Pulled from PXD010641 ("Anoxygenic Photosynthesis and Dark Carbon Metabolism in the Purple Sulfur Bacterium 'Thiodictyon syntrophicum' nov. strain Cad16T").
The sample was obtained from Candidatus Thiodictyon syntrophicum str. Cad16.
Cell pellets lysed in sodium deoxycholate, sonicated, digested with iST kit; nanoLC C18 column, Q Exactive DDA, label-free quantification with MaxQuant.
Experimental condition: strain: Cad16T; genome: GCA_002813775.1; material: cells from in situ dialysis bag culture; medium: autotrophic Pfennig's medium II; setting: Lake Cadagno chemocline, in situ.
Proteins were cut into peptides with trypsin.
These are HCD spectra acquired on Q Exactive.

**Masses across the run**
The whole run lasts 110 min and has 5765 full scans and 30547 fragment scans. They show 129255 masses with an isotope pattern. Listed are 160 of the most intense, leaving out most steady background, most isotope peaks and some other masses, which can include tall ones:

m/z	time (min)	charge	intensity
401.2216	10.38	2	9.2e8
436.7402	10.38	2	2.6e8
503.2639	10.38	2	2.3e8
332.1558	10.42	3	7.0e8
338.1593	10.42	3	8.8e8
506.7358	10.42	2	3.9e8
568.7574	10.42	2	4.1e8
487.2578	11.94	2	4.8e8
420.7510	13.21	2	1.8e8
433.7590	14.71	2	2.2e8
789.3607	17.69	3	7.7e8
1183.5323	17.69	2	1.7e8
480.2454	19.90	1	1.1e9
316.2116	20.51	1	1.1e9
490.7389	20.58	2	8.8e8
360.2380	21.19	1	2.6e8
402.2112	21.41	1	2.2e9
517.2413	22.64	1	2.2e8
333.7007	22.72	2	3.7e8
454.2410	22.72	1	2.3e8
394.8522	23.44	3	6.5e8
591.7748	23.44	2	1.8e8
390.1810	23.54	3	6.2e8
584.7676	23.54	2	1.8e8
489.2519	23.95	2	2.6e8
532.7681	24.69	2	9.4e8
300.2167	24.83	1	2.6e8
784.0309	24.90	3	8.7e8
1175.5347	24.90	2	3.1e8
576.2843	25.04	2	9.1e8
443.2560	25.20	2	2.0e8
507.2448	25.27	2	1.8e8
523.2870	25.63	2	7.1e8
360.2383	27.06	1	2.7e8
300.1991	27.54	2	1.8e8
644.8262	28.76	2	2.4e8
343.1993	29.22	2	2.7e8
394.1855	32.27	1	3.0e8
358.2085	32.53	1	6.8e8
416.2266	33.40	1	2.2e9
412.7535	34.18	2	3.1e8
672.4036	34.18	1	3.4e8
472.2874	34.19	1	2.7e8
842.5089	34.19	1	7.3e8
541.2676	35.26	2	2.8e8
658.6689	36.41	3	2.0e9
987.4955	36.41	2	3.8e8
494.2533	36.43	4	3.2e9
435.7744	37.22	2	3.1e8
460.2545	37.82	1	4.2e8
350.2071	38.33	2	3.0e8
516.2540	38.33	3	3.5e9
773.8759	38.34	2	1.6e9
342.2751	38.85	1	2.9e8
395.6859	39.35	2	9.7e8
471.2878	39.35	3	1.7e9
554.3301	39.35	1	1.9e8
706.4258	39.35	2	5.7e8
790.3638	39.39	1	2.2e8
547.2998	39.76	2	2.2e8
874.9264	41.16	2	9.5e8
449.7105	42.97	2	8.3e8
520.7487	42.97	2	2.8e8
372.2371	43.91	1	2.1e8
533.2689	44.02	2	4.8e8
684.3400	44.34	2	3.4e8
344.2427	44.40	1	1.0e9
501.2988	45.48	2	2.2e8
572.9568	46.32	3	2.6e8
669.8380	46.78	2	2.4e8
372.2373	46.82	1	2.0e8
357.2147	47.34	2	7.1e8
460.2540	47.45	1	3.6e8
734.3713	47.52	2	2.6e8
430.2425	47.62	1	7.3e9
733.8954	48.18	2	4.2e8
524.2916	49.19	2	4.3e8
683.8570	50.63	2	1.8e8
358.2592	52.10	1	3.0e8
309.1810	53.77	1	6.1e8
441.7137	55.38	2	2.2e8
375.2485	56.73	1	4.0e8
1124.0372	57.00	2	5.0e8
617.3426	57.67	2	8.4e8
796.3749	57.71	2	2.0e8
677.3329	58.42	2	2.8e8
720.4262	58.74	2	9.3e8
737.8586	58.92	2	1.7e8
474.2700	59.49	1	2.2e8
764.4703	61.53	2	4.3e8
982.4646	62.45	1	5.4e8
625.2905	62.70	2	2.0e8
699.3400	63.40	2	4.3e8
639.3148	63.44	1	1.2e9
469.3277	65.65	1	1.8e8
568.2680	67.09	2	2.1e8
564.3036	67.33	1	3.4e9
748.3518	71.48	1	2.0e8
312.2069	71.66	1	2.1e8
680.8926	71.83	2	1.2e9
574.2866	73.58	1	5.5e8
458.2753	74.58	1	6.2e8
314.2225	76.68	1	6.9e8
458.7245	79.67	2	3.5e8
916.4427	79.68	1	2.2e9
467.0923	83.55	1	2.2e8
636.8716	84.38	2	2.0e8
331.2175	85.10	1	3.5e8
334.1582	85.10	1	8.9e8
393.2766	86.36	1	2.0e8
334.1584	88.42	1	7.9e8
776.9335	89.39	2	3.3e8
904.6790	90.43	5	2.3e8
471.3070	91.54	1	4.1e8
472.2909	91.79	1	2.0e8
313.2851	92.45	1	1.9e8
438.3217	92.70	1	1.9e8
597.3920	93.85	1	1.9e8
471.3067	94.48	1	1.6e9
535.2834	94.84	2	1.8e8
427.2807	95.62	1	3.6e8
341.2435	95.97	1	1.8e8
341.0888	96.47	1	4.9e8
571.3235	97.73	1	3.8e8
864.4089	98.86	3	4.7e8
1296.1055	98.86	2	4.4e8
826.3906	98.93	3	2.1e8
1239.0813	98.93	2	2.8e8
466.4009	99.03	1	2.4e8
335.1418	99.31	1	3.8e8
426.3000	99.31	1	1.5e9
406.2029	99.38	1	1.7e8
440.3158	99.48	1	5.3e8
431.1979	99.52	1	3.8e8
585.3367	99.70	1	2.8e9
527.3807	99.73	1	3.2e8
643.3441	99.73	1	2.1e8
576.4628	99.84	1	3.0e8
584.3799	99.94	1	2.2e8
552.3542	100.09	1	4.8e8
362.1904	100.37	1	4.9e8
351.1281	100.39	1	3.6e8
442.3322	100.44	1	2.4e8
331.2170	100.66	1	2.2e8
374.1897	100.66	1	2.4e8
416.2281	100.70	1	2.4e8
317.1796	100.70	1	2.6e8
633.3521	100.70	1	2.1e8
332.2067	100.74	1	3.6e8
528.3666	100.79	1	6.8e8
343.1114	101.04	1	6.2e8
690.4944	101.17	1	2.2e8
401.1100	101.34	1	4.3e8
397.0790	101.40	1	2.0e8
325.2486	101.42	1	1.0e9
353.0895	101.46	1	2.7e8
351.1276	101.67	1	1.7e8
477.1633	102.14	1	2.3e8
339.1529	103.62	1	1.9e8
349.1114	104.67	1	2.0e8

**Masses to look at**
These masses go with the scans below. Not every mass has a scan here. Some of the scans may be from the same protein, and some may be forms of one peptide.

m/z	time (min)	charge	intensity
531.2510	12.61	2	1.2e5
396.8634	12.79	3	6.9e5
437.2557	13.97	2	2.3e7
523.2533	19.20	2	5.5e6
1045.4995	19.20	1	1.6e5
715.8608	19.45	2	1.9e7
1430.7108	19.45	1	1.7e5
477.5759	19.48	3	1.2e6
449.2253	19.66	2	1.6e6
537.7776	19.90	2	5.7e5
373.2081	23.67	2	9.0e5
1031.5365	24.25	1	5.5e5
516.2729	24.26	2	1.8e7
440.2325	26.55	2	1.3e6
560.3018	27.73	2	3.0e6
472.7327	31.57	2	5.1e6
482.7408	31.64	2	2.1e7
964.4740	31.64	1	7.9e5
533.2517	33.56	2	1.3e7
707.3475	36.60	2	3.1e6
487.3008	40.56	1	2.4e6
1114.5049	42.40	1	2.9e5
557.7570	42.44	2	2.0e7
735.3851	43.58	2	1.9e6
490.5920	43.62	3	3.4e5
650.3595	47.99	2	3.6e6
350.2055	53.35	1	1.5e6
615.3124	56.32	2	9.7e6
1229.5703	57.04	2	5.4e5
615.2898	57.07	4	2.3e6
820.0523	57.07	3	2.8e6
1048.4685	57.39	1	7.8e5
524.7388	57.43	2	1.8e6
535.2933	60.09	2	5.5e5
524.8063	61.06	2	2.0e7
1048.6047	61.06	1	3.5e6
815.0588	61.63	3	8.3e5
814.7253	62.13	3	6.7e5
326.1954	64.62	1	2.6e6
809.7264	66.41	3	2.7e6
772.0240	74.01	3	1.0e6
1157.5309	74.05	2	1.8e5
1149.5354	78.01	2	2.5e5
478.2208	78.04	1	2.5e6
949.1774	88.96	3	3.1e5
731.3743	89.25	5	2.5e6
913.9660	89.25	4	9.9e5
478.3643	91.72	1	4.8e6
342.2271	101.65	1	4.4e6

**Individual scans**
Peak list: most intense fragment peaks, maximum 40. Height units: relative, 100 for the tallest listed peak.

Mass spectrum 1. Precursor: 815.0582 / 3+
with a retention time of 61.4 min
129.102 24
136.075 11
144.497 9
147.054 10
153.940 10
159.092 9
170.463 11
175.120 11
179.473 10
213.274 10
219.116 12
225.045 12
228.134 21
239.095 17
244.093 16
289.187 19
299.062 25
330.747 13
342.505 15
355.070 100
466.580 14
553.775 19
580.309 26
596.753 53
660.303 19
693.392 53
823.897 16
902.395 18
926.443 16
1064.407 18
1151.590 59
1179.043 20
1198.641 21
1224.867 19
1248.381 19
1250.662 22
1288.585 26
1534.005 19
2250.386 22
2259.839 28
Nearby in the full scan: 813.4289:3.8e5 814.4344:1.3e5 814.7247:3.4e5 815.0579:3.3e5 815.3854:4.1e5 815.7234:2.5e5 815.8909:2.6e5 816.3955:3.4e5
Candidate peptides:
1. KMEEAAQEQM(ox)VTEEVLYQAAK at M+1: probable, 90%
From: peptidylprolyl isomerase (THSYN_23070, A0A2K8UH35, Candidatus Thiodictyon)
Annotation:
ion	m/z
y1-H2O	129.10
imm(Y)	136.08
y3	289.19
y5	580.31
b10++	596.75
b6	660.30
y6	693.39
y10	1151.59
y11	1250.66

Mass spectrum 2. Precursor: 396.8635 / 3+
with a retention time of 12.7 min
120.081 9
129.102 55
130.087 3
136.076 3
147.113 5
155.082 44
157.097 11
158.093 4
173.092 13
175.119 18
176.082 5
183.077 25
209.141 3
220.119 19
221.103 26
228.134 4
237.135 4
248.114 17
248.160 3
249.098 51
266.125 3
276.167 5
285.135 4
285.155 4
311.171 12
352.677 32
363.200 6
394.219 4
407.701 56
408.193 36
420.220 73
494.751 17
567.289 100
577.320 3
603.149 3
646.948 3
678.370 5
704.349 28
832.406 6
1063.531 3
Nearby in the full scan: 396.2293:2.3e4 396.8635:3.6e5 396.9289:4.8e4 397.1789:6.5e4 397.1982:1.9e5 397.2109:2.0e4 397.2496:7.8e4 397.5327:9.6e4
Candidate peptides:
1. EAGVQHFGSTR: secure, 99%
From: Protein-export membrane protein SecF (secF, A0A2K8UFY5, Candidatus Thiodictyon)
Annotation:
ion	m/z
imm(F)	120.08
internal GV-CO	129.10
internal GV	157.10
y1-NH3	158.09
a2	173.09
y1	175.12
b2-H2O	183.08
internal VQ	228.13
internal QH	266.13
y2	276.17
internal HF	285.14
internal GVQ	285.16
y6++	352.68
y3	363.20
y7-H2O++	407.70
y7-NH3++	408.19
y4	420.22
y9++	494.75
y5	567.29
y6	704.35
y7	832.41

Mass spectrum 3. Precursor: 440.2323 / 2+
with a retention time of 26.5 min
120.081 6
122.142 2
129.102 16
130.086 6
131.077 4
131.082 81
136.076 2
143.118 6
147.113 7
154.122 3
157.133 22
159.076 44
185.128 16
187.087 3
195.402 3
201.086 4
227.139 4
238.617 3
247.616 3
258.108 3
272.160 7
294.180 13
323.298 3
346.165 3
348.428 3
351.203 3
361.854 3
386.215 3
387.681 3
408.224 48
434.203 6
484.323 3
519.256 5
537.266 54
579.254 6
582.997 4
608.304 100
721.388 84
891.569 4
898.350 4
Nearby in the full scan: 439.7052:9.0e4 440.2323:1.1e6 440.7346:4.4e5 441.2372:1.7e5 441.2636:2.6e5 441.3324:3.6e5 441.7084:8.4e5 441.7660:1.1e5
Candidate peptides:
1. SALAEGGFK: secure, 99%
From: Protein-export membrane protein SecF (secF, A0A2K8UFY5, Candidatus Thiodictyon)
Annotation:
ion	m/z
imm(F)	120.08
y1-H2O	129.10
y1-NH3	130.09
a2	131.08
y1	147.11
internal AL-CO	157.13
b2	159.08
internal AL	185.13
internal AE	201.09
internal AEG	258.11
b3	272.16
y2	294.18
y3	351.20
y4	408.22
y5-H2O	519.26
y5	537.27
y6	608.30
y7	721.39

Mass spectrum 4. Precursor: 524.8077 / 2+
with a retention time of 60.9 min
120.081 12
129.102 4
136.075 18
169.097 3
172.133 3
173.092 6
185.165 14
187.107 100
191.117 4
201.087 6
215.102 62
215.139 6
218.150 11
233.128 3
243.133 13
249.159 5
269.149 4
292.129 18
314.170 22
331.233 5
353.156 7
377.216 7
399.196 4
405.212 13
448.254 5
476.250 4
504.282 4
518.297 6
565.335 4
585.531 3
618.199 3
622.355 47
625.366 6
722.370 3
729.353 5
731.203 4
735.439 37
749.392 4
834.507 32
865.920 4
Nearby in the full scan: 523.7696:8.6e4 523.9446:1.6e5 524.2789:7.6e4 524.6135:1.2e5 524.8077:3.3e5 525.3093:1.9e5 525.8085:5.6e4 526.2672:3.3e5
Candidate peptides:
1. DVVIGAYIAK: secure, 99%
From: peptidylprolyl isomerase (THSYN_23070, A0A2K8UH35, Candidatus Thiodictyon)
Annotation:
ion	m/z
y1-H2O	129.10
imm(Y)	136.08
a2	187.11
b2	215.10
y2	218.15
internal GAY	292.13
b3	314.17
y3	331.23
internal IGAY	405.21
y5	565.34
y6	622.36
y7	735.44
y8	834.51

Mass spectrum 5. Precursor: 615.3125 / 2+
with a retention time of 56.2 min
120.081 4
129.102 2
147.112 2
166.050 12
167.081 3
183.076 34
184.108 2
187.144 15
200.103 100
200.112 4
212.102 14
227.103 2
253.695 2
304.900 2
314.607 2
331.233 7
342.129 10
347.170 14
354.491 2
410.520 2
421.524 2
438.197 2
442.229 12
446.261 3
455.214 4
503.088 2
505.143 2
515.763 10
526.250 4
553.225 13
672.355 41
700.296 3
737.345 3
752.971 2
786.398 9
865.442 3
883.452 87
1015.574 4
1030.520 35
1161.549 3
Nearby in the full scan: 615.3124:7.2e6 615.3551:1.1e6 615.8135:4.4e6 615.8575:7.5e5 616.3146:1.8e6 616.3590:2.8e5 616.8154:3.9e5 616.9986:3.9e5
Candidate peptides:
1. AQFPNPEDLAK: secure, 99%
From: peptidylprolyl isomerase (THSYN_23070, A0A2K8UH35, Candidatus Thiodictyon)
Annotation:
ion	m/z
imm(F)	120.08
y1-H2O	129.10
y1	147.11
b2-NH3	183.08
internal PN-CO	184.11
b2	200.10
internal PN	212.10
internal PE	227.10
y3	331.23
internal PED	342.13
b3	347.17
internal PNPE	438.20
y8++	442.23
y4	446.26
internal PEDL	455.21
y9++	515.76
internal PEDLA	526.25
internal PNPED	553.23
y6	672.36
y7	786.40
y8-H2O	865.44
y8	883.45
y9	1030.52

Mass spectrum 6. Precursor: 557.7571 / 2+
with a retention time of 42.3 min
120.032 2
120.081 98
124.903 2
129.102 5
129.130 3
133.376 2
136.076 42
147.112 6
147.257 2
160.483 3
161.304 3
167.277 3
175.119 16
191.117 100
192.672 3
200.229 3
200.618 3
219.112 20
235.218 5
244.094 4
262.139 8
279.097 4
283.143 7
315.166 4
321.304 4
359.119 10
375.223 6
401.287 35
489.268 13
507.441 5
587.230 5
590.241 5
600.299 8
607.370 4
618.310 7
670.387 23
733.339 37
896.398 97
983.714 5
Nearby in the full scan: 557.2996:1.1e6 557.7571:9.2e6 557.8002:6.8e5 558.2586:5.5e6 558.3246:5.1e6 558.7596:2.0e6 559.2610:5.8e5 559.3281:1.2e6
Candidate peptides:
1. AFYDENLDK: secure, 99%
From: peptidylprolyl isomerase (THSYN_23070, A0A2K8UH35, Candidatus Thiodictyon)
Annotation:
ion	m/z
imm(F)	120.08
y1-H2O	129.10
imm(Y)	136.08
y1	147.11
a2	191.12
b2	219.11
internal EN	244.09
y2	262.14
internal YD	279.10
internal DEN	359.12
y3	375.22
y4	489.27
y5-H2O	600.30
y5	618.31
y6	733.34
y7	896.40

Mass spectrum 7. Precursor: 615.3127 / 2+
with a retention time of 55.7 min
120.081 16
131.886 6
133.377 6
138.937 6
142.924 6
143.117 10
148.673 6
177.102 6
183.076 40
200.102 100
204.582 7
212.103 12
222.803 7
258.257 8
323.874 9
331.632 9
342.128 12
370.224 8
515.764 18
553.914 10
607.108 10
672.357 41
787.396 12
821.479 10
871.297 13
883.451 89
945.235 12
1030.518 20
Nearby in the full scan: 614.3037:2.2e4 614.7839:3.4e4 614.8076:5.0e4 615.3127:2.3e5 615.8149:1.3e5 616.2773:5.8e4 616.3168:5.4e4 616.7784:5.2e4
Same precursor as scan 5. The peaks in common include scan 5's b2, y6, y8, y9 and y9++.
Candidate peptides:
1. AQFPNPEDLAK: probable, 90%
From: peptidylprolyl isomerase (THSYN_23070, A0A2K8UH35, Candidatus Thiodictyon)
Annotation:
ion	m/z
imm(F)	120.08
b2-NH3	183.08
b2	200.10
internal PN	212.10
internal PED	342.13
y9++	515.76
y6	672.36
y8	883.45
y9	1030.52

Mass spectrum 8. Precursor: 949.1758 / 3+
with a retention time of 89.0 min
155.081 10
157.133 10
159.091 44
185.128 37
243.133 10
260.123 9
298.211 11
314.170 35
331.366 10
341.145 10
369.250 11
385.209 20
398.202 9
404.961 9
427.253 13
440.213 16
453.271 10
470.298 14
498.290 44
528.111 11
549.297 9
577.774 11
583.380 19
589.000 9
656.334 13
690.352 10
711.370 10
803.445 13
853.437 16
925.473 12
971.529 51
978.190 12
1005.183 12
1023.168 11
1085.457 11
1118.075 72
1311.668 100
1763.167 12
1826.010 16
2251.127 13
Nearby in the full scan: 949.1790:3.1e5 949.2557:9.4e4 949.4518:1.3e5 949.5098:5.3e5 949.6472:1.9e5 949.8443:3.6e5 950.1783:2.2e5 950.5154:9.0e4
Candidate peptides:
1. ALLEALPGIGDGTLAAAPQDPALATYAHK: probable, 90%
From: Methionyl-tRNA formyltransferase (fmt, A0A2K8UBX6, Candidatus Thiodictyon)
Annotation:
ion	m/z
internal PG	155.08
a2	157.13
b2	185.13
internal LE	243.13
b3	298.21
internal LEA	314.17
internal PQD	341.15
b4	427.25
internal PGIGD	440.21
a5	470.30
b5	498.29
y12++	656.33
y6	690.35
y7	803.45
y9	971.53
y23++	1118.08
y12	1311.67

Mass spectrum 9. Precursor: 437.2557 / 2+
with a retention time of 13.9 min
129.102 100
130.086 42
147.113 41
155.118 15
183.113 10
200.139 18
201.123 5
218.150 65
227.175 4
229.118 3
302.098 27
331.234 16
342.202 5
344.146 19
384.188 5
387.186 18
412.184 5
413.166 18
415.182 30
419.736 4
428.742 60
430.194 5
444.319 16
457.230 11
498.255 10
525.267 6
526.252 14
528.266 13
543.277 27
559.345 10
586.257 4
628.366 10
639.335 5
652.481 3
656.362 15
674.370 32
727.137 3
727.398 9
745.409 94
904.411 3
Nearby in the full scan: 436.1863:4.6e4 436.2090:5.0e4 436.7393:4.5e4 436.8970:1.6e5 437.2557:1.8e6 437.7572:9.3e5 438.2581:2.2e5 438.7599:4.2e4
Candidate peptides:
1. KADDLLAK: secure, 99%
From: peptidylprolyl isomerase (THSYN_23070, A0A2K8UH35, Candidatus Thiodictyon)
Annotation:
ion	m/z
y1-H2O	129.10
y1-NH3	130.09
y1	147.11
b2-NH3	183.11
b2	200.14
y2-NH3	201.12
y2	218.15
internal LL	227.18
internal DL	229.12
internal ADD	302.10
y3	331.23
internal DLL	342.20
internal DDL	344.15
b4-H2O	412.18
b4-NH3	413.17
internal ADDL	415.18
precursor-NH3++	428.74
b4	430.19
y4	444.32
internal DDLL	457.23
b5-H2O	525.27
b5-NH3	526.25
b5	543.28
y5	559.35
a6	628.37
b6-NH3	639.34
b6	656.36
y6	674.37
b7	727.40
y7	745.41

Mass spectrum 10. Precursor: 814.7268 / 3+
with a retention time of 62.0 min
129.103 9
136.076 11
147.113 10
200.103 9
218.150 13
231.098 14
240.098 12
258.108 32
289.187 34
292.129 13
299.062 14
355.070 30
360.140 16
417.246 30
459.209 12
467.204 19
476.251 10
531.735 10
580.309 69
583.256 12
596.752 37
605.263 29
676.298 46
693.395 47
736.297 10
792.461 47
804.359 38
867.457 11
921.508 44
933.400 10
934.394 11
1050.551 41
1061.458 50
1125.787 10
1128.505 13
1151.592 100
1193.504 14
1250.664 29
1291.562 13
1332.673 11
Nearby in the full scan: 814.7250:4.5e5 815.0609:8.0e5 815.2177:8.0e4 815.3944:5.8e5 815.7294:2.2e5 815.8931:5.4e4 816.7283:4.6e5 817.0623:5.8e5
Candidate peptides:
1. KM(ox)EEAAQEQMVTEEVLYQAAK: secure, 99%
From: peptidylprolyl isomerase (THSYN_23070, A0A2K8UH35, Candidatus Thiodictyon)
Annotation:
ion	m/z
y1-H2O	129.10
imm(Y)	136.08
y1	147.11
internal AQ	200.10
y2	218.15
internal TE	231.10
internal QE-H2O	240.10
internal QE	258.11
y3	289.19
internal YQ	292.13
internal TEE	360.14
y4	417.25
internal VTEE	459.21
b8++	467.20
internal LYQA	476.25
y5	580.31
b10++	596.75
b5	605.26
b6	676.30
y6	693.40
y7	792.46
b7	804.36
y8	921.51
b8	933.40
y9	1050.55
b9	1061.46
b10-CH4SO	1128.51
y10	1151.59
y11	1250.66
b11	1291.56

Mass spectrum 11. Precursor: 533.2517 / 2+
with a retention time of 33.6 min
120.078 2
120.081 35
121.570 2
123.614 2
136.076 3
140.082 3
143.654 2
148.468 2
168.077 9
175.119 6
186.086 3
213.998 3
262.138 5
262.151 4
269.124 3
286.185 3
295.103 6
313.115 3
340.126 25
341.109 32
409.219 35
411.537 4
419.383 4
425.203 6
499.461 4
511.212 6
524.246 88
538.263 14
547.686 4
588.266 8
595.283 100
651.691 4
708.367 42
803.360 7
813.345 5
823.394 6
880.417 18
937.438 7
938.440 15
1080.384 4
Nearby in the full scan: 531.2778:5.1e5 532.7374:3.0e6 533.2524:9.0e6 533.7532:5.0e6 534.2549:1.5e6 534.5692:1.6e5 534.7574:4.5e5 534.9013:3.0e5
Candidate peptides:
1. QGGDLGEFSR: secure, 99%
From: peptidylprolyl isomerase (THSYN_23070, A0A2K8UH35, Candidatus Thiodictyon)
Annotation:
ion	m/z
imm(F)	120.08
b2-H2O	168.08
y1	175.12
b2	186.09
y2	262.15
b4-H2O	340.13
b4-NH3	341.11
y3	409.22
b6-NH3	511.21
precursor-H2O++	524.25
y4	538.26
y5	595.28
y6	708.37
y7	823.39
y8	880.42
y9	937.44

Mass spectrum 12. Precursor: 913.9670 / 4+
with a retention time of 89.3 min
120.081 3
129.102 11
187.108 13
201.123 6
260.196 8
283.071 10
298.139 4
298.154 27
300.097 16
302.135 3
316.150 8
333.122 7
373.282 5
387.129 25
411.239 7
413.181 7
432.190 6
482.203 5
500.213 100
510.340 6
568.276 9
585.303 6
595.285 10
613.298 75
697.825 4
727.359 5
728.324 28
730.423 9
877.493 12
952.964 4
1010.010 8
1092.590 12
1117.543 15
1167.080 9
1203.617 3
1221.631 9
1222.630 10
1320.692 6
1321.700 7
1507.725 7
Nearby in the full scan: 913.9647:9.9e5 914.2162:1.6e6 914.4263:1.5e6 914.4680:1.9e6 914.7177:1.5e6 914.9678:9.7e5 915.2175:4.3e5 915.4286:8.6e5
Candidate peptides:
1. GQM(ox)VKPFEDAAFGLKPGDLSEVVESQFGYHIIK: probable, 90%
From: peptidylprolyl isomerase (THSYN_23070, A0A2K8UH35, Candidatus Thiodictyon)
Annotation:
ion	m/z
imm(F)	120.08
y1-H2O	129.10
y2	260.20
internal DLS-H2O	298.14
internal DLS	316.15
b3	333.12
y3	373.28
b4	432.19
y4	510.34
b13++	697.83
y6	730.42
y7	877.49
b18++	952.96
y9	1092.59
b21++	1117.54
b22++	1167.08
y10-H2O	1203.62
y10	1221.63
y10 M+1	1222.63
y11	1320.69
y11 M+1	1321.70
b14	1507.73

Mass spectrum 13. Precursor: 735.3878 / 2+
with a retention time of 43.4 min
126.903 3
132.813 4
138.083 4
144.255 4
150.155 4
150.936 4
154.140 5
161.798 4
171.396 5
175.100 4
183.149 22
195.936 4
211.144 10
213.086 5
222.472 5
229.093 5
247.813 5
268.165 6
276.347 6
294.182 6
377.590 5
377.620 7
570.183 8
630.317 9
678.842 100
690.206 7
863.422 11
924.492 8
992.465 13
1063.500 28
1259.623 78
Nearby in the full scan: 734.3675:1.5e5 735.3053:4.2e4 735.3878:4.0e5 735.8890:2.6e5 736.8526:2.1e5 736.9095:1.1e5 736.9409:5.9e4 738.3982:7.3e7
Candidate peptides:
1. LPPVAEGTGSTLGDR: probable, 90%
From: Protein-export membrane protein SecF (secF, A0A2K8UFY5, Candidatus Thiodictyon)
Annotation:
ion	m/z
a2	183.15
b2	211.14
internal PVA	268.17
internal PPV	294.18
y13++	630.32
y14++	678.84
y9	863.42
y10	992.47
y11	1063.50
y13	1259.62

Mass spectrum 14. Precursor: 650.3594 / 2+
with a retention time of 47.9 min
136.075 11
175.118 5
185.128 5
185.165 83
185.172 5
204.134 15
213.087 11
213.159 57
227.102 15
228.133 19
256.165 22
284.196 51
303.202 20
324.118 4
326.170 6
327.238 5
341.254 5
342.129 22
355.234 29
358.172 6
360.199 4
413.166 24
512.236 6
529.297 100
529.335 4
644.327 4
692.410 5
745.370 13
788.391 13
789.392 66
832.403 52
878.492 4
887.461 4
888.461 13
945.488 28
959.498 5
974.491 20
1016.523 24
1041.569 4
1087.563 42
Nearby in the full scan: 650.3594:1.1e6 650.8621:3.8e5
Candidate peptides:
1. VIAALSTDPEVGK: secure, 99%
From: Protein-export membrane protein SecF (secF, A0A2K8UFY5, Candidatus Thiodictyon)
Annotation:
ion	m/z
internal IA	185.13
a2	185.17
y2	204.13
b2	213.16
internal PE	227.10
internal IAA	256.17
b3	284.20
y3	303.20
internal PEV	326.17
a4	327.24
b4	355.23
y5	529.30
y6	644.33
y7	745.37
y8	832.40
y9	945.49
y10	1016.52
y11	1087.56
Another precursor seems to contribute: DPEAVPVSEAMR, charge 2, m/z 650.81; its peaks: y1 175.12, b2 213.09, b3 342.13, b4 413.17, b5 512.24, y7 789.39, y8 888.46, y9 959.50

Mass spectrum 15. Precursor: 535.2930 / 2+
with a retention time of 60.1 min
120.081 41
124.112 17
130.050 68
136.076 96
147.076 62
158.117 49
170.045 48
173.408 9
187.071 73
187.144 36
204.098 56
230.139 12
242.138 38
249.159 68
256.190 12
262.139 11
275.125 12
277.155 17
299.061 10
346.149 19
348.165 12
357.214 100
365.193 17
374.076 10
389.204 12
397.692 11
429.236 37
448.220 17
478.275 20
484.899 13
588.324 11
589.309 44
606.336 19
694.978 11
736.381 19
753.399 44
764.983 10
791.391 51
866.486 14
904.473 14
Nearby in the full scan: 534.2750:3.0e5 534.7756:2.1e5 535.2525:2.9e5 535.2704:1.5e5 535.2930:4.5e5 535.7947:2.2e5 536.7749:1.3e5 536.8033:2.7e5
Candidate peptides:
1. QVHLQFLGQ: secure, 99%
From: Secondary thiamine-phosphate synthase enzyme (THSYN_31155, A0A2K8UIJ0, Candidatus Thiodictyon)
Annotation:
ion	m/z
imm(F)	120.08
y1-NH3	130.05
y1	147.08
y2-NH3	187.07
y2	204.10
b3-NH3	348.17
b3	365.19
b4	478.28
b5-H2O	588.32
b5-NH3	589.31
b5	606.34
b6-NH3	736.38
b6	753.40
b7	866.49

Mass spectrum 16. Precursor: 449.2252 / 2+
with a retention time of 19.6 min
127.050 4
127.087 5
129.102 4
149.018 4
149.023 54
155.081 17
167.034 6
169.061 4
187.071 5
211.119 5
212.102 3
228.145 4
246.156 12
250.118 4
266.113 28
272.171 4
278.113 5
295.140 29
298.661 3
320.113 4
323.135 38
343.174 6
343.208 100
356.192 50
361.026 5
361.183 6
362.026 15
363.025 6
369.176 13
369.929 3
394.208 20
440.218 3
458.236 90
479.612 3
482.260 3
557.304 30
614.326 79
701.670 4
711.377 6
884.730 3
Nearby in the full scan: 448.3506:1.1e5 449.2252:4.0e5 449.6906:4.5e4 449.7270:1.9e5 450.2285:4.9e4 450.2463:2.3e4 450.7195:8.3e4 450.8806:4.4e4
Candidate peptides:
1. EGPGVDARP: secure, 99%
From: Protein-export membrane protein SecF (secF, A0A2K8UFY5, Candidatus Thiodictyon)
Annotation:
ion	m/z
internal GP-CO	127.09
internal GP	155.08
b2-H2O	169.06
b2	187.07
internal GPG	212.10
internal AR	228.15
b3-H2O	266.11
y2	272.17
y6-H2O++	298.66
b4-H2O	323.14
internal DAR	343.17
y3	343.21
y7++	356.19
internal PGVD	369.18
b5	440.22
y4	458.24
y5	557.30
y6	614.33
y7	711.38

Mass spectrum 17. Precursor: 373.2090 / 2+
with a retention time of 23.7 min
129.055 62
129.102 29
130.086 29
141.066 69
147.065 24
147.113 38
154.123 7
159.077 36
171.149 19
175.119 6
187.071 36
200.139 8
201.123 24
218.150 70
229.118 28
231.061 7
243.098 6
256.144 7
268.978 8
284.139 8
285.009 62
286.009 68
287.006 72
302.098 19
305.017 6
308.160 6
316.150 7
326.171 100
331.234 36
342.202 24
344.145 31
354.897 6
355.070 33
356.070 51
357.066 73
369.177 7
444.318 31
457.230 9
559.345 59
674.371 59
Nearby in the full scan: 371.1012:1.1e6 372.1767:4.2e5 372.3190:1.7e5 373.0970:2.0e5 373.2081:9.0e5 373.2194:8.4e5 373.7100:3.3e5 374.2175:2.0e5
Against scan 9, the neutral mass is about 128.09 Da lighter. The peaks in common include that scan's y1, y2, y3, y4, y5 and y6. Shifted by that mass: that scan's b4 to 302.10 (b3 here).
Candidate peptides:
1. ADDLLAK: secure, 99%
From: peptidylprolyl isomerase (THSYN_23070, A0A2K8UH35, Candidatus Thiodictyon)
Annotation:
ion	m/z
y1-H2O	129.10
y1-NH3	130.09
y1	147.11
a2	159.08
b2	187.07
y2-H2O	200.14
y2-NH3	201.12
y2	218.15
b3	302.10
y3	331.23
internal DLL	342.20
internal DDL	344.15
y4	444.32
internal DDLL	457.23
y5	559.35
y6	674.37

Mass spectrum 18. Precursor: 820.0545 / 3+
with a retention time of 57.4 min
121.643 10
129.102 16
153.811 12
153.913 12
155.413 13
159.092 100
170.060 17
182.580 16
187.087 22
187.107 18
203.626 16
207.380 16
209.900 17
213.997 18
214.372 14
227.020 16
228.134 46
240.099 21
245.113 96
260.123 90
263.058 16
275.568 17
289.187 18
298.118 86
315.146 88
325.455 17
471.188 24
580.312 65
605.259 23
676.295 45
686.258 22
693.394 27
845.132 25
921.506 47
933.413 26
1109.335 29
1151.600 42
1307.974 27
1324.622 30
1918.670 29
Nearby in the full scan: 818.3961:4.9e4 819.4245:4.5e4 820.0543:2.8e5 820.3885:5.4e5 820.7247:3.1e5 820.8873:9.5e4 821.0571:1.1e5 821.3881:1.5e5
Compared with scan 10, the neutral mass is about 15.98 Da heavier. Recurring here: that scan's b5, b6, b8, y3, y5, y6, y8 and y10.
Candidate peptides:
1. KM(ox)EEAAQEQM(ox)VTEEVLYQAAK: probable, 90%
From: peptidylprolyl isomerase (THSYN_23070, A0A2K8UH35, Candidatus Thiodictyon)
Annotation:
ion	m/z
y1-H2O	129.10
y3	289.19
y5	580.31
b5	605.26
b6	676.30
y6	693.39
y8	921.51
b8	933.41
y10	1151.60

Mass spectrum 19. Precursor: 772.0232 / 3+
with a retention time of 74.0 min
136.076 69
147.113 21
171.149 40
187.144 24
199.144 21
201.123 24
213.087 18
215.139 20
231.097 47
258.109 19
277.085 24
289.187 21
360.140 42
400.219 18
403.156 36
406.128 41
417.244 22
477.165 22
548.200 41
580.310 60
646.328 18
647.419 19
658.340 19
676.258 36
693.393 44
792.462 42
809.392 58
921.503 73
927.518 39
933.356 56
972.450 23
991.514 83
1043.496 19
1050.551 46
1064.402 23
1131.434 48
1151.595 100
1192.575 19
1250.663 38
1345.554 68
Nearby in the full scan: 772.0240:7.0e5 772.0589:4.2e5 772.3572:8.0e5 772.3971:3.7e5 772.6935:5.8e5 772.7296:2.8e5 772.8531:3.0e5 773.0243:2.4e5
Compared with scan 10, the neutral mass is about 128.11 Da lighter. Shared peaks include that scan's y4, y5, y6, y7, y8, y9, y10 and y11. Shifted by that mass: scan 10's b6 to 548.20 (b5 here), b7 to 676.26 (b6 here), b9 to 933.36 (b8 here).
Candidate peptides:
1. M(ox)EEAAQEQMVTEEVLYQAAK: secure, 99%
From: peptidylprolyl isomerase (THSYN_23070, A0A2K8UH35, Candidatus Thiodictyon)
Annotation:
ion	m/z
imm(Y)	136.08
y1	147.11
y2-NH3	201.12
b2-CH4SO	213.09
internal TE	231.10
internal QE	258.11
b2	277.09
y3	289.19
internal TEE	360.14
y4-NH3	400.22
b3	406.13
y4	417.24
b4	477.17
b5	548.20
y5	580.31
b6	676.26
y6	693.39
y7	792.46
y8	921.50
b8	933.36
y9	1050.55
b9	1064.40
y10	1151.60
y11	1250.66

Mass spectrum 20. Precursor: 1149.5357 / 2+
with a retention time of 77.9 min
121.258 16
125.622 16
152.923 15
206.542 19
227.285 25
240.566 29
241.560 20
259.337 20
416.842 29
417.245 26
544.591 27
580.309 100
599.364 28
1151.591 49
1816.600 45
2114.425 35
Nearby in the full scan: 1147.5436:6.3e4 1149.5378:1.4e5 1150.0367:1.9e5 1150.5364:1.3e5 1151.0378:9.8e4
Against scan 19, this peptide measures about 15.99 Da lighter. Recurring here: that scan's y4, y5 and y10.
Candidate peptides:
1. MEEAAQEQMVTEEVLYQAAK: uncertain, 60%
From: peptidylprolyl isomerase (THSYN_23070, A0A2K8UH35, Candidatus Thiodictyon), if the peptide is right
Annotation:
ion	m/z
y4	417.25
y5	580.31
y10	1151.59

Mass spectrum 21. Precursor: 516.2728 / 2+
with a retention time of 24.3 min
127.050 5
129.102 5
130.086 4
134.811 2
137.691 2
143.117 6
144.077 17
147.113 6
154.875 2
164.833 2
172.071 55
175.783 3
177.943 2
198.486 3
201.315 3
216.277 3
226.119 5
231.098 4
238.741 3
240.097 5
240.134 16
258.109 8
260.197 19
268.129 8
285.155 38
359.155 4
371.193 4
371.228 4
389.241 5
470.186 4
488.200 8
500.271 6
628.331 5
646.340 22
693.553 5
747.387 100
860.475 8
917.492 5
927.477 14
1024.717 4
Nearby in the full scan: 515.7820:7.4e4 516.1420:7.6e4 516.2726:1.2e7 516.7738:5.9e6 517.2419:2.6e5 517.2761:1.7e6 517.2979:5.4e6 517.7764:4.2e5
Candidate peptides:
1. NGITEQELK: secure, 99%
From: peptidylprolyl isomerase (THSYN_23070, A0A2K8UH35, Candidatus Thiodictyon)
Annotation:
ion	m/z
y1-H2O	129.10
y1-NH3	130.09
a2	144.08
y1	147.11
b2	172.07
internal TE	231.10
internal EQ-H2O	240.10
internal EQ	258.11
y2	260.20
b3-NH3	268.13
b3	285.16
internal TEQ	359.16
internal QEL	371.19
y3-H2O	371.23
y3	389.24
internal TEQE	488.20
y4-NH3	500.27
y5-H2O	628.33
y5	646.34
y6	747.39
y7	860.48
y8	917.49

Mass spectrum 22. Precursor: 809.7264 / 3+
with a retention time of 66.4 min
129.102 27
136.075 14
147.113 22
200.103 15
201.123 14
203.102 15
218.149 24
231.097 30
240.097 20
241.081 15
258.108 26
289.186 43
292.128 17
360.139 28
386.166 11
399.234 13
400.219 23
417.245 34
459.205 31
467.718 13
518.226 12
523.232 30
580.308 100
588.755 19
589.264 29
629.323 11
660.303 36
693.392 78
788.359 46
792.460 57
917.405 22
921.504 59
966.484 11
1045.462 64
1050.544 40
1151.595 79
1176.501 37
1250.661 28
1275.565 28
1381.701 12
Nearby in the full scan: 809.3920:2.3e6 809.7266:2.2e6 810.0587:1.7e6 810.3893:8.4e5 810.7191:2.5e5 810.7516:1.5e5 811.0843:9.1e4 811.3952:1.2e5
Candidate peptides:
1. KMEEAAQEQMVTEEVLYQAAK at M+1: secure, 99%
From: peptidylprolyl isomerase (THSYN_23070, A0A2K8UH35, Candidatus Thiodictyon)
Annotation:
ion	m/z
y1-H2O	129.10
imm(Y)	136.08
y1	147.11
internal AQ	200.10
y2-NH3	201.12
internal TE-CO	203.10
y2	218.15
internal TE	231.10
internal QE-H2O	240.10
internal QE	258.11
y3	289.19
internal YQ	292.13
internal TEE	360.14
b7-NH3++	386.17
y4-H2O	399.23
y4-NH3	400.22
y4	417.25
b8++	459.21
b4	518.23
b9++	523.23
y5	580.31
b10++	588.76
b5	589.26
b6	660.30
y6	693.39
b7	788.36
y7	792.46
b8	917.41
y8	921.50
b9	1045.46
y9	1050.54
y10	1151.60
b10	1176.50
y11	1250.66
b11	1275.57
y12	1381.70

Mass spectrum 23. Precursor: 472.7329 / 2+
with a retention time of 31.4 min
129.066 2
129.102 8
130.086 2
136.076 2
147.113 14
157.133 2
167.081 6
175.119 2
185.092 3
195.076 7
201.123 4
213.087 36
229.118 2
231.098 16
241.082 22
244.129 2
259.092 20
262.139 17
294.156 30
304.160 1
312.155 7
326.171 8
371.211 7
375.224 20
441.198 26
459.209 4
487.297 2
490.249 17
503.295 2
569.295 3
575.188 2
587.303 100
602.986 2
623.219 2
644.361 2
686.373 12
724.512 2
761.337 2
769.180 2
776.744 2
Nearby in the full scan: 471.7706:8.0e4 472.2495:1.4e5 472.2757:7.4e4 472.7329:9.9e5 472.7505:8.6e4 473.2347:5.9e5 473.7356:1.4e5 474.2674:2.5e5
Candidate peptides:
1. EEVPDLDK: secure, 99%
From: peptidylprolyl isomerase (THSYN_23070, A0A2K8UH35, Candidatus Thiodictyon)
Annotation:
ion	m/z
y1-H2O	129.10
y1-NH3	130.09
y1	147.11
internal PD-CO	185.09
internal EV-CO	201.12
internal PD	213.09
internal EV	229.12
a2	231.10
b2-H2O	241.08
y2-H2O	244.13
b2	259.09
y2	262.14
y5++	294.16
internal VPD	312.16
internal EVP	326.17
y3	375.22
internal EVPD	441.20
y4	490.25
y5-H2O	569.30
y5	587.30
y6	686.37

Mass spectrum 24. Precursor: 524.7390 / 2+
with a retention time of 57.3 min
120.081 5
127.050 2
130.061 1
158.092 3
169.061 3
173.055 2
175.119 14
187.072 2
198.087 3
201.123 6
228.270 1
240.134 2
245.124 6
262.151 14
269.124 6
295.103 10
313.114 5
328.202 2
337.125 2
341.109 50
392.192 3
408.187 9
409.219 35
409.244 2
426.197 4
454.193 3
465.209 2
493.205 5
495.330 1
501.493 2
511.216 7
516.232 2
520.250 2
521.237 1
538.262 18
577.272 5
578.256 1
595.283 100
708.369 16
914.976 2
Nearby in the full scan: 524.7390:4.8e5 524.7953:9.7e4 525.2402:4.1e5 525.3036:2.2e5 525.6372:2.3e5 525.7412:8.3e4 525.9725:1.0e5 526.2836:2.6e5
Against scan 11, this peptide measures about 17.03 Da lighter. Recurring here: that scan's y1, y2, y3, y4, y5 and y6. Moved by the same mass: that scan's b2 to 169.06.
Candidate peptides:
1. (pyro)-QGGDLGEFSR: secure, 99%
From: peptidylprolyl isomerase (THSYN_23070, A0A2K8UH35, Candidatus Thiodictyon)
Annotation:
ion	m/z
imm(F)	120.08
y1-NH3	158.09
b2	169.06
internal GD	173.06
y1	175.12
internal GE	187.07
a3	198.09
y2-NH3	245.12
y2	262.15
a4	313.11
b4	341.11
y3-NH3	392.19
y3	409.22
a5	426.20
b5	454.19
b6-H2O	493.21
b6	511.22
y4-H2O	520.25
y4-NH3	521.24
y4	538.26
y5-H2O	577.27
y5-NH3	578.26
y5	595.28
y6	708.37

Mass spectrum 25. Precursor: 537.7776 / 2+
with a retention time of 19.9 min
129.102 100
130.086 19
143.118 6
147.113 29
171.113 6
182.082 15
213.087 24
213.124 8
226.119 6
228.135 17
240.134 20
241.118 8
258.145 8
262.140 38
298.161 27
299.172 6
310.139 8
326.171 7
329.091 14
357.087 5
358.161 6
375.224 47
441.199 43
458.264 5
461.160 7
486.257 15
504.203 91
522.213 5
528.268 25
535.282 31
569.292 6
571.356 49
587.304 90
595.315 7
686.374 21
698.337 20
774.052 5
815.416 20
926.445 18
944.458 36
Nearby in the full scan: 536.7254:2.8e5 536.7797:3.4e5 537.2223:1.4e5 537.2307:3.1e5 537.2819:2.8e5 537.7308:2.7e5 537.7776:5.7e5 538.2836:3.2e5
Candidate peptides:
1. KEEVPDLDK at M+2: probable, 90%
From: peptidylprolyl isomerase (THSYN_23070, A0A2K8UH35, Candidatus Thiodictyon)
Annotation:
ion	m/z
y1-H2O	129.10
y1-NH3	130.09
y1	147.11
internal PD	213.09
b2-H2O	240.13
b2-NH3	241.12
b2	258.15
y2	262.14
internal EVP	326.17
internal EEV	358.16
y3	375.22
internal EVPD	441.20
a4	458.26
b4	486.26
precursor-NH3++	528.27
y5-H2O	569.29
y5	587.30
y6	686.37
b6	698.34
y7	815.42
b8	926.45
y8	944.46

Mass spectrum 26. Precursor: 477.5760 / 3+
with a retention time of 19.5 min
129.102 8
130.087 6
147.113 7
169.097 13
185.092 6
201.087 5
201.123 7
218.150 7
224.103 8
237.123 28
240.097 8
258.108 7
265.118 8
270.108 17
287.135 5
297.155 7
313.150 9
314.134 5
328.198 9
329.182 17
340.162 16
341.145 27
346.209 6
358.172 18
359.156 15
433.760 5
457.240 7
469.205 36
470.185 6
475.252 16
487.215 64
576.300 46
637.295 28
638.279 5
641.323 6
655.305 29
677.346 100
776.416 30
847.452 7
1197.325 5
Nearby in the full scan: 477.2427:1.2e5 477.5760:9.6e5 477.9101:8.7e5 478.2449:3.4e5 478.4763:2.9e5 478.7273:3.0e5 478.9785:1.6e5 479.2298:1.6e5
Candidate peptides:
1. QSAAEPAVTTEQAK: secure, 99%
From: peptidylprolyl isomerase (THSYN_23070, A0A2K8UH35, Candidatus Thiodictyon)
Annotation:
ion	m/z
y1-H2O	129.10
y1-NH3	130.09
y1	147.11
internal PA	169.10
internal AE	201.09
y2-NH3	201.12
y2	218.15
internal EQ-H2O	240.10
internal EQ	258.11
b3-NH3	270.11
b3	287.14
y3-H2O	328.20
y3-NH3	329.18
b4-H2O	340.16
b4-NH3	341.15
y3	346.21
b4	358.17
internal TEQ	359.16
y4-H2O	457.24
b5-H2O	469.21
b5-NH3	470.19
y4	475.25
b5	487.22
y5	576.30
b7-H2O	637.30
b7-NH3	638.28
b7	655.31
y6	677.35
y7	776.42
y8	847.45

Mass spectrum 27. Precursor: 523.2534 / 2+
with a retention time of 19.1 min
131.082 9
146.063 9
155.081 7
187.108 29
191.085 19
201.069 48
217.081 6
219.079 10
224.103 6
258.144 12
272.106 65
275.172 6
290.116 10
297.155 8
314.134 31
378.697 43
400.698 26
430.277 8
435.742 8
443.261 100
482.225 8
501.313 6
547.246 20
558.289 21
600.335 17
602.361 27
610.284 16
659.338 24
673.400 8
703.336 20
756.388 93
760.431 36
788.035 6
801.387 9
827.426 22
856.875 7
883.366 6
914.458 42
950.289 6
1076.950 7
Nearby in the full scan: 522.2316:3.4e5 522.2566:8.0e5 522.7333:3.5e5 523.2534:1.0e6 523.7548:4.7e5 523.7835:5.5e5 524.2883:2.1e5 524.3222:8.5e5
Candidate peptides:
1. MSAPTDPAQK: secure, 99%
From: peptidylprolyl isomerase (THSYN_23070, A0A2K8UH35, Candidatus Thiodictyon)
Annotation:
ion	m/z
a2	191.09
b2-H2O	201.07
internal TD	217.08
b2	219.08
y2-NH3	258.14
b3-H2O	272.11
y2	275.17
b3	290.12
internal PAQ	297.16
internal PTD	314.13
y7++	378.70
y4	443.26
internal PTDPA	482.23
y5	558.29
internal PTDPAQ	610.28
y6	659.34
y7	756.39
y8	827.43
y9	914.46

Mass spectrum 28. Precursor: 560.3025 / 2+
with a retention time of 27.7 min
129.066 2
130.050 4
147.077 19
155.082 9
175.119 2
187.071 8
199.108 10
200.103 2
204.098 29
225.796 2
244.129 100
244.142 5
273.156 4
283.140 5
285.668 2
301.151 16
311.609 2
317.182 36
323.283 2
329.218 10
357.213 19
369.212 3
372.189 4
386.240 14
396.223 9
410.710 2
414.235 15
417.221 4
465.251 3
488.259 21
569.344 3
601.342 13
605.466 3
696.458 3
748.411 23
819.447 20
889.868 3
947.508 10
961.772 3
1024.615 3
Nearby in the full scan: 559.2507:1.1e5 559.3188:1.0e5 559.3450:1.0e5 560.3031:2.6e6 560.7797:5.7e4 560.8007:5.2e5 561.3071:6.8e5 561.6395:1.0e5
Candidate peptides:
1. ATQAFLAQNR: probable, 90%
From: peptidylprolyl isomerase (THSYN_23070, A0A2K8UH35, Candidatus Thiodictyon)
Annotation:
ion	m/z
b2-H2O	155.08
y1	175.12
a3	273.16
b3-H2O	283.14
b3	301.15
b4	372.19
y3	417.22
y4	488.26
y5	601.34
y6	748.41
y7	819.45
y8	947.51

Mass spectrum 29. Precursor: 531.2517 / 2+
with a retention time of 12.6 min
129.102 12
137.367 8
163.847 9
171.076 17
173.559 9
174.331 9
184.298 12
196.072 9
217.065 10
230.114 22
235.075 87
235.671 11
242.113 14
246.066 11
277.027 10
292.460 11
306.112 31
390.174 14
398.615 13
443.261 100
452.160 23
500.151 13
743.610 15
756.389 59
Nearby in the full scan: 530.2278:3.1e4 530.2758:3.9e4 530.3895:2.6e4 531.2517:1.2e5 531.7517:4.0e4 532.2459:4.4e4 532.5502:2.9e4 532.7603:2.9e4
Against scan 27, this peptide measures about 16.00 Da heavier. Recurring here: that scan's y4 and y7. Shifted by that mass: scan 27's b2 to 235.08, b3 to 306.11.
Candidate peptides:
1. M(ox)SAPTDPAQK: probable, 90%
From: peptidylprolyl isomerase (THSYN_23070, A0A2K8UH35, Candidatus Thiodictyon)
Annotation:
ion	m/z
y1-H2O	129.10
b2-CH4SO	171.08
b2-H2O	217.07
b2	235.08
b3-CH4SO	242.11
b3	306.11
y4	443.26
y7	756.39

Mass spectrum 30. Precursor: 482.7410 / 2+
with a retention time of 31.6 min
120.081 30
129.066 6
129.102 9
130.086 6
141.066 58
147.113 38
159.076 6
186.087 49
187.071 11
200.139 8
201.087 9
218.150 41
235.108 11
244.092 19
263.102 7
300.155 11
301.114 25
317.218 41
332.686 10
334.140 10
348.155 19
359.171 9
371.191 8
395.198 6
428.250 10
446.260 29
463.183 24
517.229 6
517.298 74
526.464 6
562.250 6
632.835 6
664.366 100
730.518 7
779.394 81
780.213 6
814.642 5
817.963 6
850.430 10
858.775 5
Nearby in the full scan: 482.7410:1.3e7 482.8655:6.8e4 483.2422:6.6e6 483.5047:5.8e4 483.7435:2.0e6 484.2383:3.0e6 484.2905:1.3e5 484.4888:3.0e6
Candidate peptides:
1. GGADFAEVAK: secure, 99%
From: peptidylprolyl isomerase (THSYN_23070, A0A2K8UH35, Candidatus Thiodictyon)
Annotation:
ion	m/z
imm(F)	120.08
internal GA	129.07
y1-H2O	129.10
y1-NH3	130.09
y1	147.11
internal AD-CO	159.08
b3	186.09
internal AD	187.07
y2-H2O	200.14
internal AE	201.09
y2	218.15
internal DF-CO	235.11
internal GAD	244.09
internal DF	263.10
internal AEV	300.16
b4	301.11
y3	317.22
y6++	332.69
internal ADF	334.14
internal FAE	348.16
internal AEVA	371.19
y4-H2O	428.25
y4	446.26
internal DFAE	463.18
y5	517.30
y6	664.37
y7	779.39
y8	850.43

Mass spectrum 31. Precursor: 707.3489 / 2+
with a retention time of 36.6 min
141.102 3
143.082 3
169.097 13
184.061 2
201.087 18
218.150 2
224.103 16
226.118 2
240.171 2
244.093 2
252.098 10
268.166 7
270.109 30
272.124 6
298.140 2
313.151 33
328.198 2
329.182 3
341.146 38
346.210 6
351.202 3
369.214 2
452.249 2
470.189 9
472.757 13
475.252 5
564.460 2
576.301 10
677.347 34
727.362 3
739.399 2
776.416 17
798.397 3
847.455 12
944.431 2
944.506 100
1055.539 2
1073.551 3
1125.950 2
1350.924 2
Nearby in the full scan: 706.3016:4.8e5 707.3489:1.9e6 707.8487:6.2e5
Compared with scan 26, the neutral mass is about 17.02 Da lighter. Shared peaks include scan 26's y2, y3, y4, y5, y6, y7 and y8. Shifted by that mass: that scan's b3 to 270.11, b4 to 341.15, b5 to 470.19.
Candidate peptides:
1. (pyro)-QSAAEPAVTTEQAK: secure, 99%
From: peptidylprolyl isomerase (THSYN_23070, A0A2K8UH35, Candidatus Thiodictyon)
Annotation:
ion	m/z
internal PA-CO	141.10
internal AA	143.08
internal PA	169.10
internal AE	201.09
y2	218.15
b3-H2O	252.10
internal PAV	268.17
b3	270.11
internal AAE	272.12
internal AEP	298.14
a4	313.15
y3-H2O	328.20
y3-NH3	329.18
b4	341.15
y3	346.21
internal PAVT	369.21
b5	470.19
y9++	472.76
y4	475.25
y5	576.30
y6	677.35
y7	776.42
y8	847.46
y9	944.51
y10-H2O	1055.54
y10	1073.55

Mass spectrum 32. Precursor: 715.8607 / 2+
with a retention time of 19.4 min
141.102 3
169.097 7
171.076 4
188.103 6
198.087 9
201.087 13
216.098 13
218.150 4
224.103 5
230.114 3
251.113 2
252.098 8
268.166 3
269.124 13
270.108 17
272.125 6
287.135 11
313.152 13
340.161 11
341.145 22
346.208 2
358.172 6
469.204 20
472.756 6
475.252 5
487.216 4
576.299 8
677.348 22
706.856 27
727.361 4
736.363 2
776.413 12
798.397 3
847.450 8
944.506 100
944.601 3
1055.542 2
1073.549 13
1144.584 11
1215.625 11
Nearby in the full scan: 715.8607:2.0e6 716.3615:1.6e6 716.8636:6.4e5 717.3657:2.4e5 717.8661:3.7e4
The same neutral mass as scan 26, in a different charge state and at about the same time. Recurring here: scan 26's b5, y2, y3, y4, y5, y6, y7 and y8.
Candidate peptides:
1. QSAAEPAVTTEQAK: secure, 99%
From: peptidylprolyl isomerase (THSYN_23070, A0A2K8UH35, Candidatus Thiodictyon)
Annotation:
ion	m/z
internal PA-CO	141.10
internal PA	169.10
a2	188.10
b2-H2O	198.09
internal AE	201.09
b2	216.10
y2	218.15
internal SAA	230.11
internal PAV	268.17
b3-H2O	269.12
b3-NH3	270.11
internal AAE	272.13
b3	287.14
b4-H2O	340.16
b4-NH3	341.15
y3	346.21
b4	358.17
b5-H2O	469.20
y9++	472.76
y4	475.25
b5	487.22
y5	576.30
y6	677.35
precursor-H2O++	706.86
b8-H2O	736.36
y7	776.41
y8	847.45
y9	944.51
y10-H2O	1055.54
y10	1073.55
y11	1144.58
y12	1215.63

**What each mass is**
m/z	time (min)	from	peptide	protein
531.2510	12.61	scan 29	M(ox)SAPTDPAQK	peptidylprolyl isomerase (A0A2K8UH35)
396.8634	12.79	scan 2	EAGVQHFGSTR	secF
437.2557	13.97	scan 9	KADDLLAK	peptidylprolyl isomerase (A0A2K8UH35)
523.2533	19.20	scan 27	MSAPTDPAQK	peptidylprolyl isomerase (A0A2K8UH35)
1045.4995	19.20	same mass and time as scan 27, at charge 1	MSAPTDPAQK	peptidylprolyl isomerase (A0A2K8UH35)
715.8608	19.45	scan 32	QSAAEPAVTTEQAK	peptidylprolyl isomerase (A0A2K8UH35)
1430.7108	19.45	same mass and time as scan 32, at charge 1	QSAAEPAVTTEQAK	peptidylprolyl isomerase (A0A2K8UH35)
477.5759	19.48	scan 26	QSAAEPAVTTEQAK	peptidylprolyl isomerase (A0A2K8UH35)
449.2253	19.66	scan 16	EGPGVDARP	secF
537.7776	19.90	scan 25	KEEVPDLDK at M+2	peptidylprolyl isomerase (A0A2K8UH35)
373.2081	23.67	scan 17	ADDLLAK	peptidylprolyl isomerase (A0A2K8UH35)
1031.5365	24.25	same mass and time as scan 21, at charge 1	NGITEQELK	peptidylprolyl isomerase (A0A2K8UH35)
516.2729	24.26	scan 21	NGITEQELK	peptidylprolyl isomerase (A0A2K8UH35)
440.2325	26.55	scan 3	SALAEGGFK	secF
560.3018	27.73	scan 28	ATQAFLAQNR	peptidylprolyl isomerase (A0A2K8UH35)
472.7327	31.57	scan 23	EEVPDLDK	peptidylprolyl isomerase (A0A2K8UH35)
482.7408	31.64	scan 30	GGADFAEVAK	peptidylprolyl isomerase (A0A2K8UH35)
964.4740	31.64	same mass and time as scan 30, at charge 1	GGADFAEVAK	peptidylprolyl isomerase (A0A2K8UH35)
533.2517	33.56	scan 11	QGGDLGEFSR	peptidylprolyl isomerase (A0A2K8UH35)
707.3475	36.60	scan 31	(pyro)-QSAAEPAVTTEQAK	peptidylprolyl isomerase (A0A2K8UH35)
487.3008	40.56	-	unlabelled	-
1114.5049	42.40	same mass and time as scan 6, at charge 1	AFYDENLDK	peptidylprolyl isomerase (A0A2K8UH35)
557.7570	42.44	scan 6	AFYDENLDK	peptidylprolyl isomerase (A0A2K8UH35)
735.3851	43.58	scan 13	LPPVAEGTGSTLGDR	secF
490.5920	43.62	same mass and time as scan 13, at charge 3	LPPVAEGTGSTLGDR	secF
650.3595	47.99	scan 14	VIAALSTDPEVGK	secF
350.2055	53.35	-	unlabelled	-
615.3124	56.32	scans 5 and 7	AQFPNPEDLAK	peptidylprolyl isomerase (A0A2K8UH35)
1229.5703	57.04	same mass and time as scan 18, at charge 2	KM(ox)EEAAQEQM(ox)VTEEVLYQAAK	peptidylprolyl isomerase (A0A2K8UH35)
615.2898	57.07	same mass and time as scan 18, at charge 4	KM(ox)EEAAQEQM(ox)VTEEVLYQAAK	peptidylprolyl isomerase (A0A2K8UH35)
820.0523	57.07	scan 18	KM(ox)EEAAQEQM(ox)VTEEVLYQAAK	peptidylprolyl isomerase (A0A2K8UH35)
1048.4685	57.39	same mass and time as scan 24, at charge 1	(pyro)-QGGDLGEFSR	peptidylprolyl isomerase (A0A2K8UH35)
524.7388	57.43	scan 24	(pyro)-QGGDLGEFSR	peptidylprolyl isomerase (A0A2K8UH35)
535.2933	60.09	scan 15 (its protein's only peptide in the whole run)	QVHLQFLGQ	Secondary thiamine-phosphate synthase enzyme (A0A2K8UIJ0) (rests on one peptide)
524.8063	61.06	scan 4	DVVIGAYIAK	peptidylprolyl isomerase (A0A2K8UH35)
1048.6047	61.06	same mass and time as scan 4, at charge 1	DVVIGAYIAK	peptidylprolyl isomerase (A0A2K8UH35)
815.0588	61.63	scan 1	KMEEAAQEQM(ox)VTEEVLYQAAK at M+1	peptidylprolyl isomerase (A0A2K8UH35)
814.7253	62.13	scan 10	KM(ox)EEAAQEQMVTEEVLYQAAK	peptidylprolyl isomerase (A0A2K8UH35)
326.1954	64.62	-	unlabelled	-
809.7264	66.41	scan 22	KMEEAAQEQMVTEEVLYQAAK at M+1	peptidylprolyl isomerase (A0A2K8UH35)
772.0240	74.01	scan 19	M(ox)EEAAQEQMVTEEVLYQAAK	peptidylprolyl isomerase (A0A2K8UH35)
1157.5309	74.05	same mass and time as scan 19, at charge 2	M(ox)EEAAQEQMVTEEVLYQAAK	peptidylprolyl isomerase (A0A2K8UH35)
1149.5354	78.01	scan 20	MEEAAQEQMVTEEVLYQAAK (uncertain)	peptidylprolyl isomerase (A0A2K8UH35), if the peptide is right
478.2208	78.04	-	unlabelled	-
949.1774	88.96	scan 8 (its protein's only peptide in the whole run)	ALLEALPGIGDGTLAAAPQDPALATYAHK	fmt (rests on one peptide)
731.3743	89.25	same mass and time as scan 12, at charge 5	GQM(ox)VKPFEDAAFGLKPGDLSEVVESQFGYHIIK	peptidylprolyl isomerase (A0A2K8UH35)
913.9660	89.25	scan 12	GQM(ox)VKPFEDAAFGLKPGDLSEVVESQFGYHIIK	peptidylprolyl isomerase (A0A2K8UH35)
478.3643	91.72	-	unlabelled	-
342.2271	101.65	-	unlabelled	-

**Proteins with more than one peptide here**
- Scans 1, 4, 5, 6, 7, 9, 10, 11, 12, 17, 18, 19, 21, 22, 23, 24, 25, 26, 27, 28, 29, 30, 31 and 32: 16 peptides of peptidylprolyl isomerase (THSYN_23070, A0A2K8UH35, Candidatus Thiodictyon). These scans cover residues 67-86, 88-117, 128-138, 143-151, 157-189, 220-227, 230-239 and 249-291 of its 343 residues. Scan 20 may belong here too.
- Scans 2, 3, 13, 14 and 16: 5 peptides of Protein-export membrane protein SecF (secF, A0A2K8UFY5, Candidatus Thiodictyon). These scans cover residues 65-84, 90-117 and 304-312 of its 312 residues.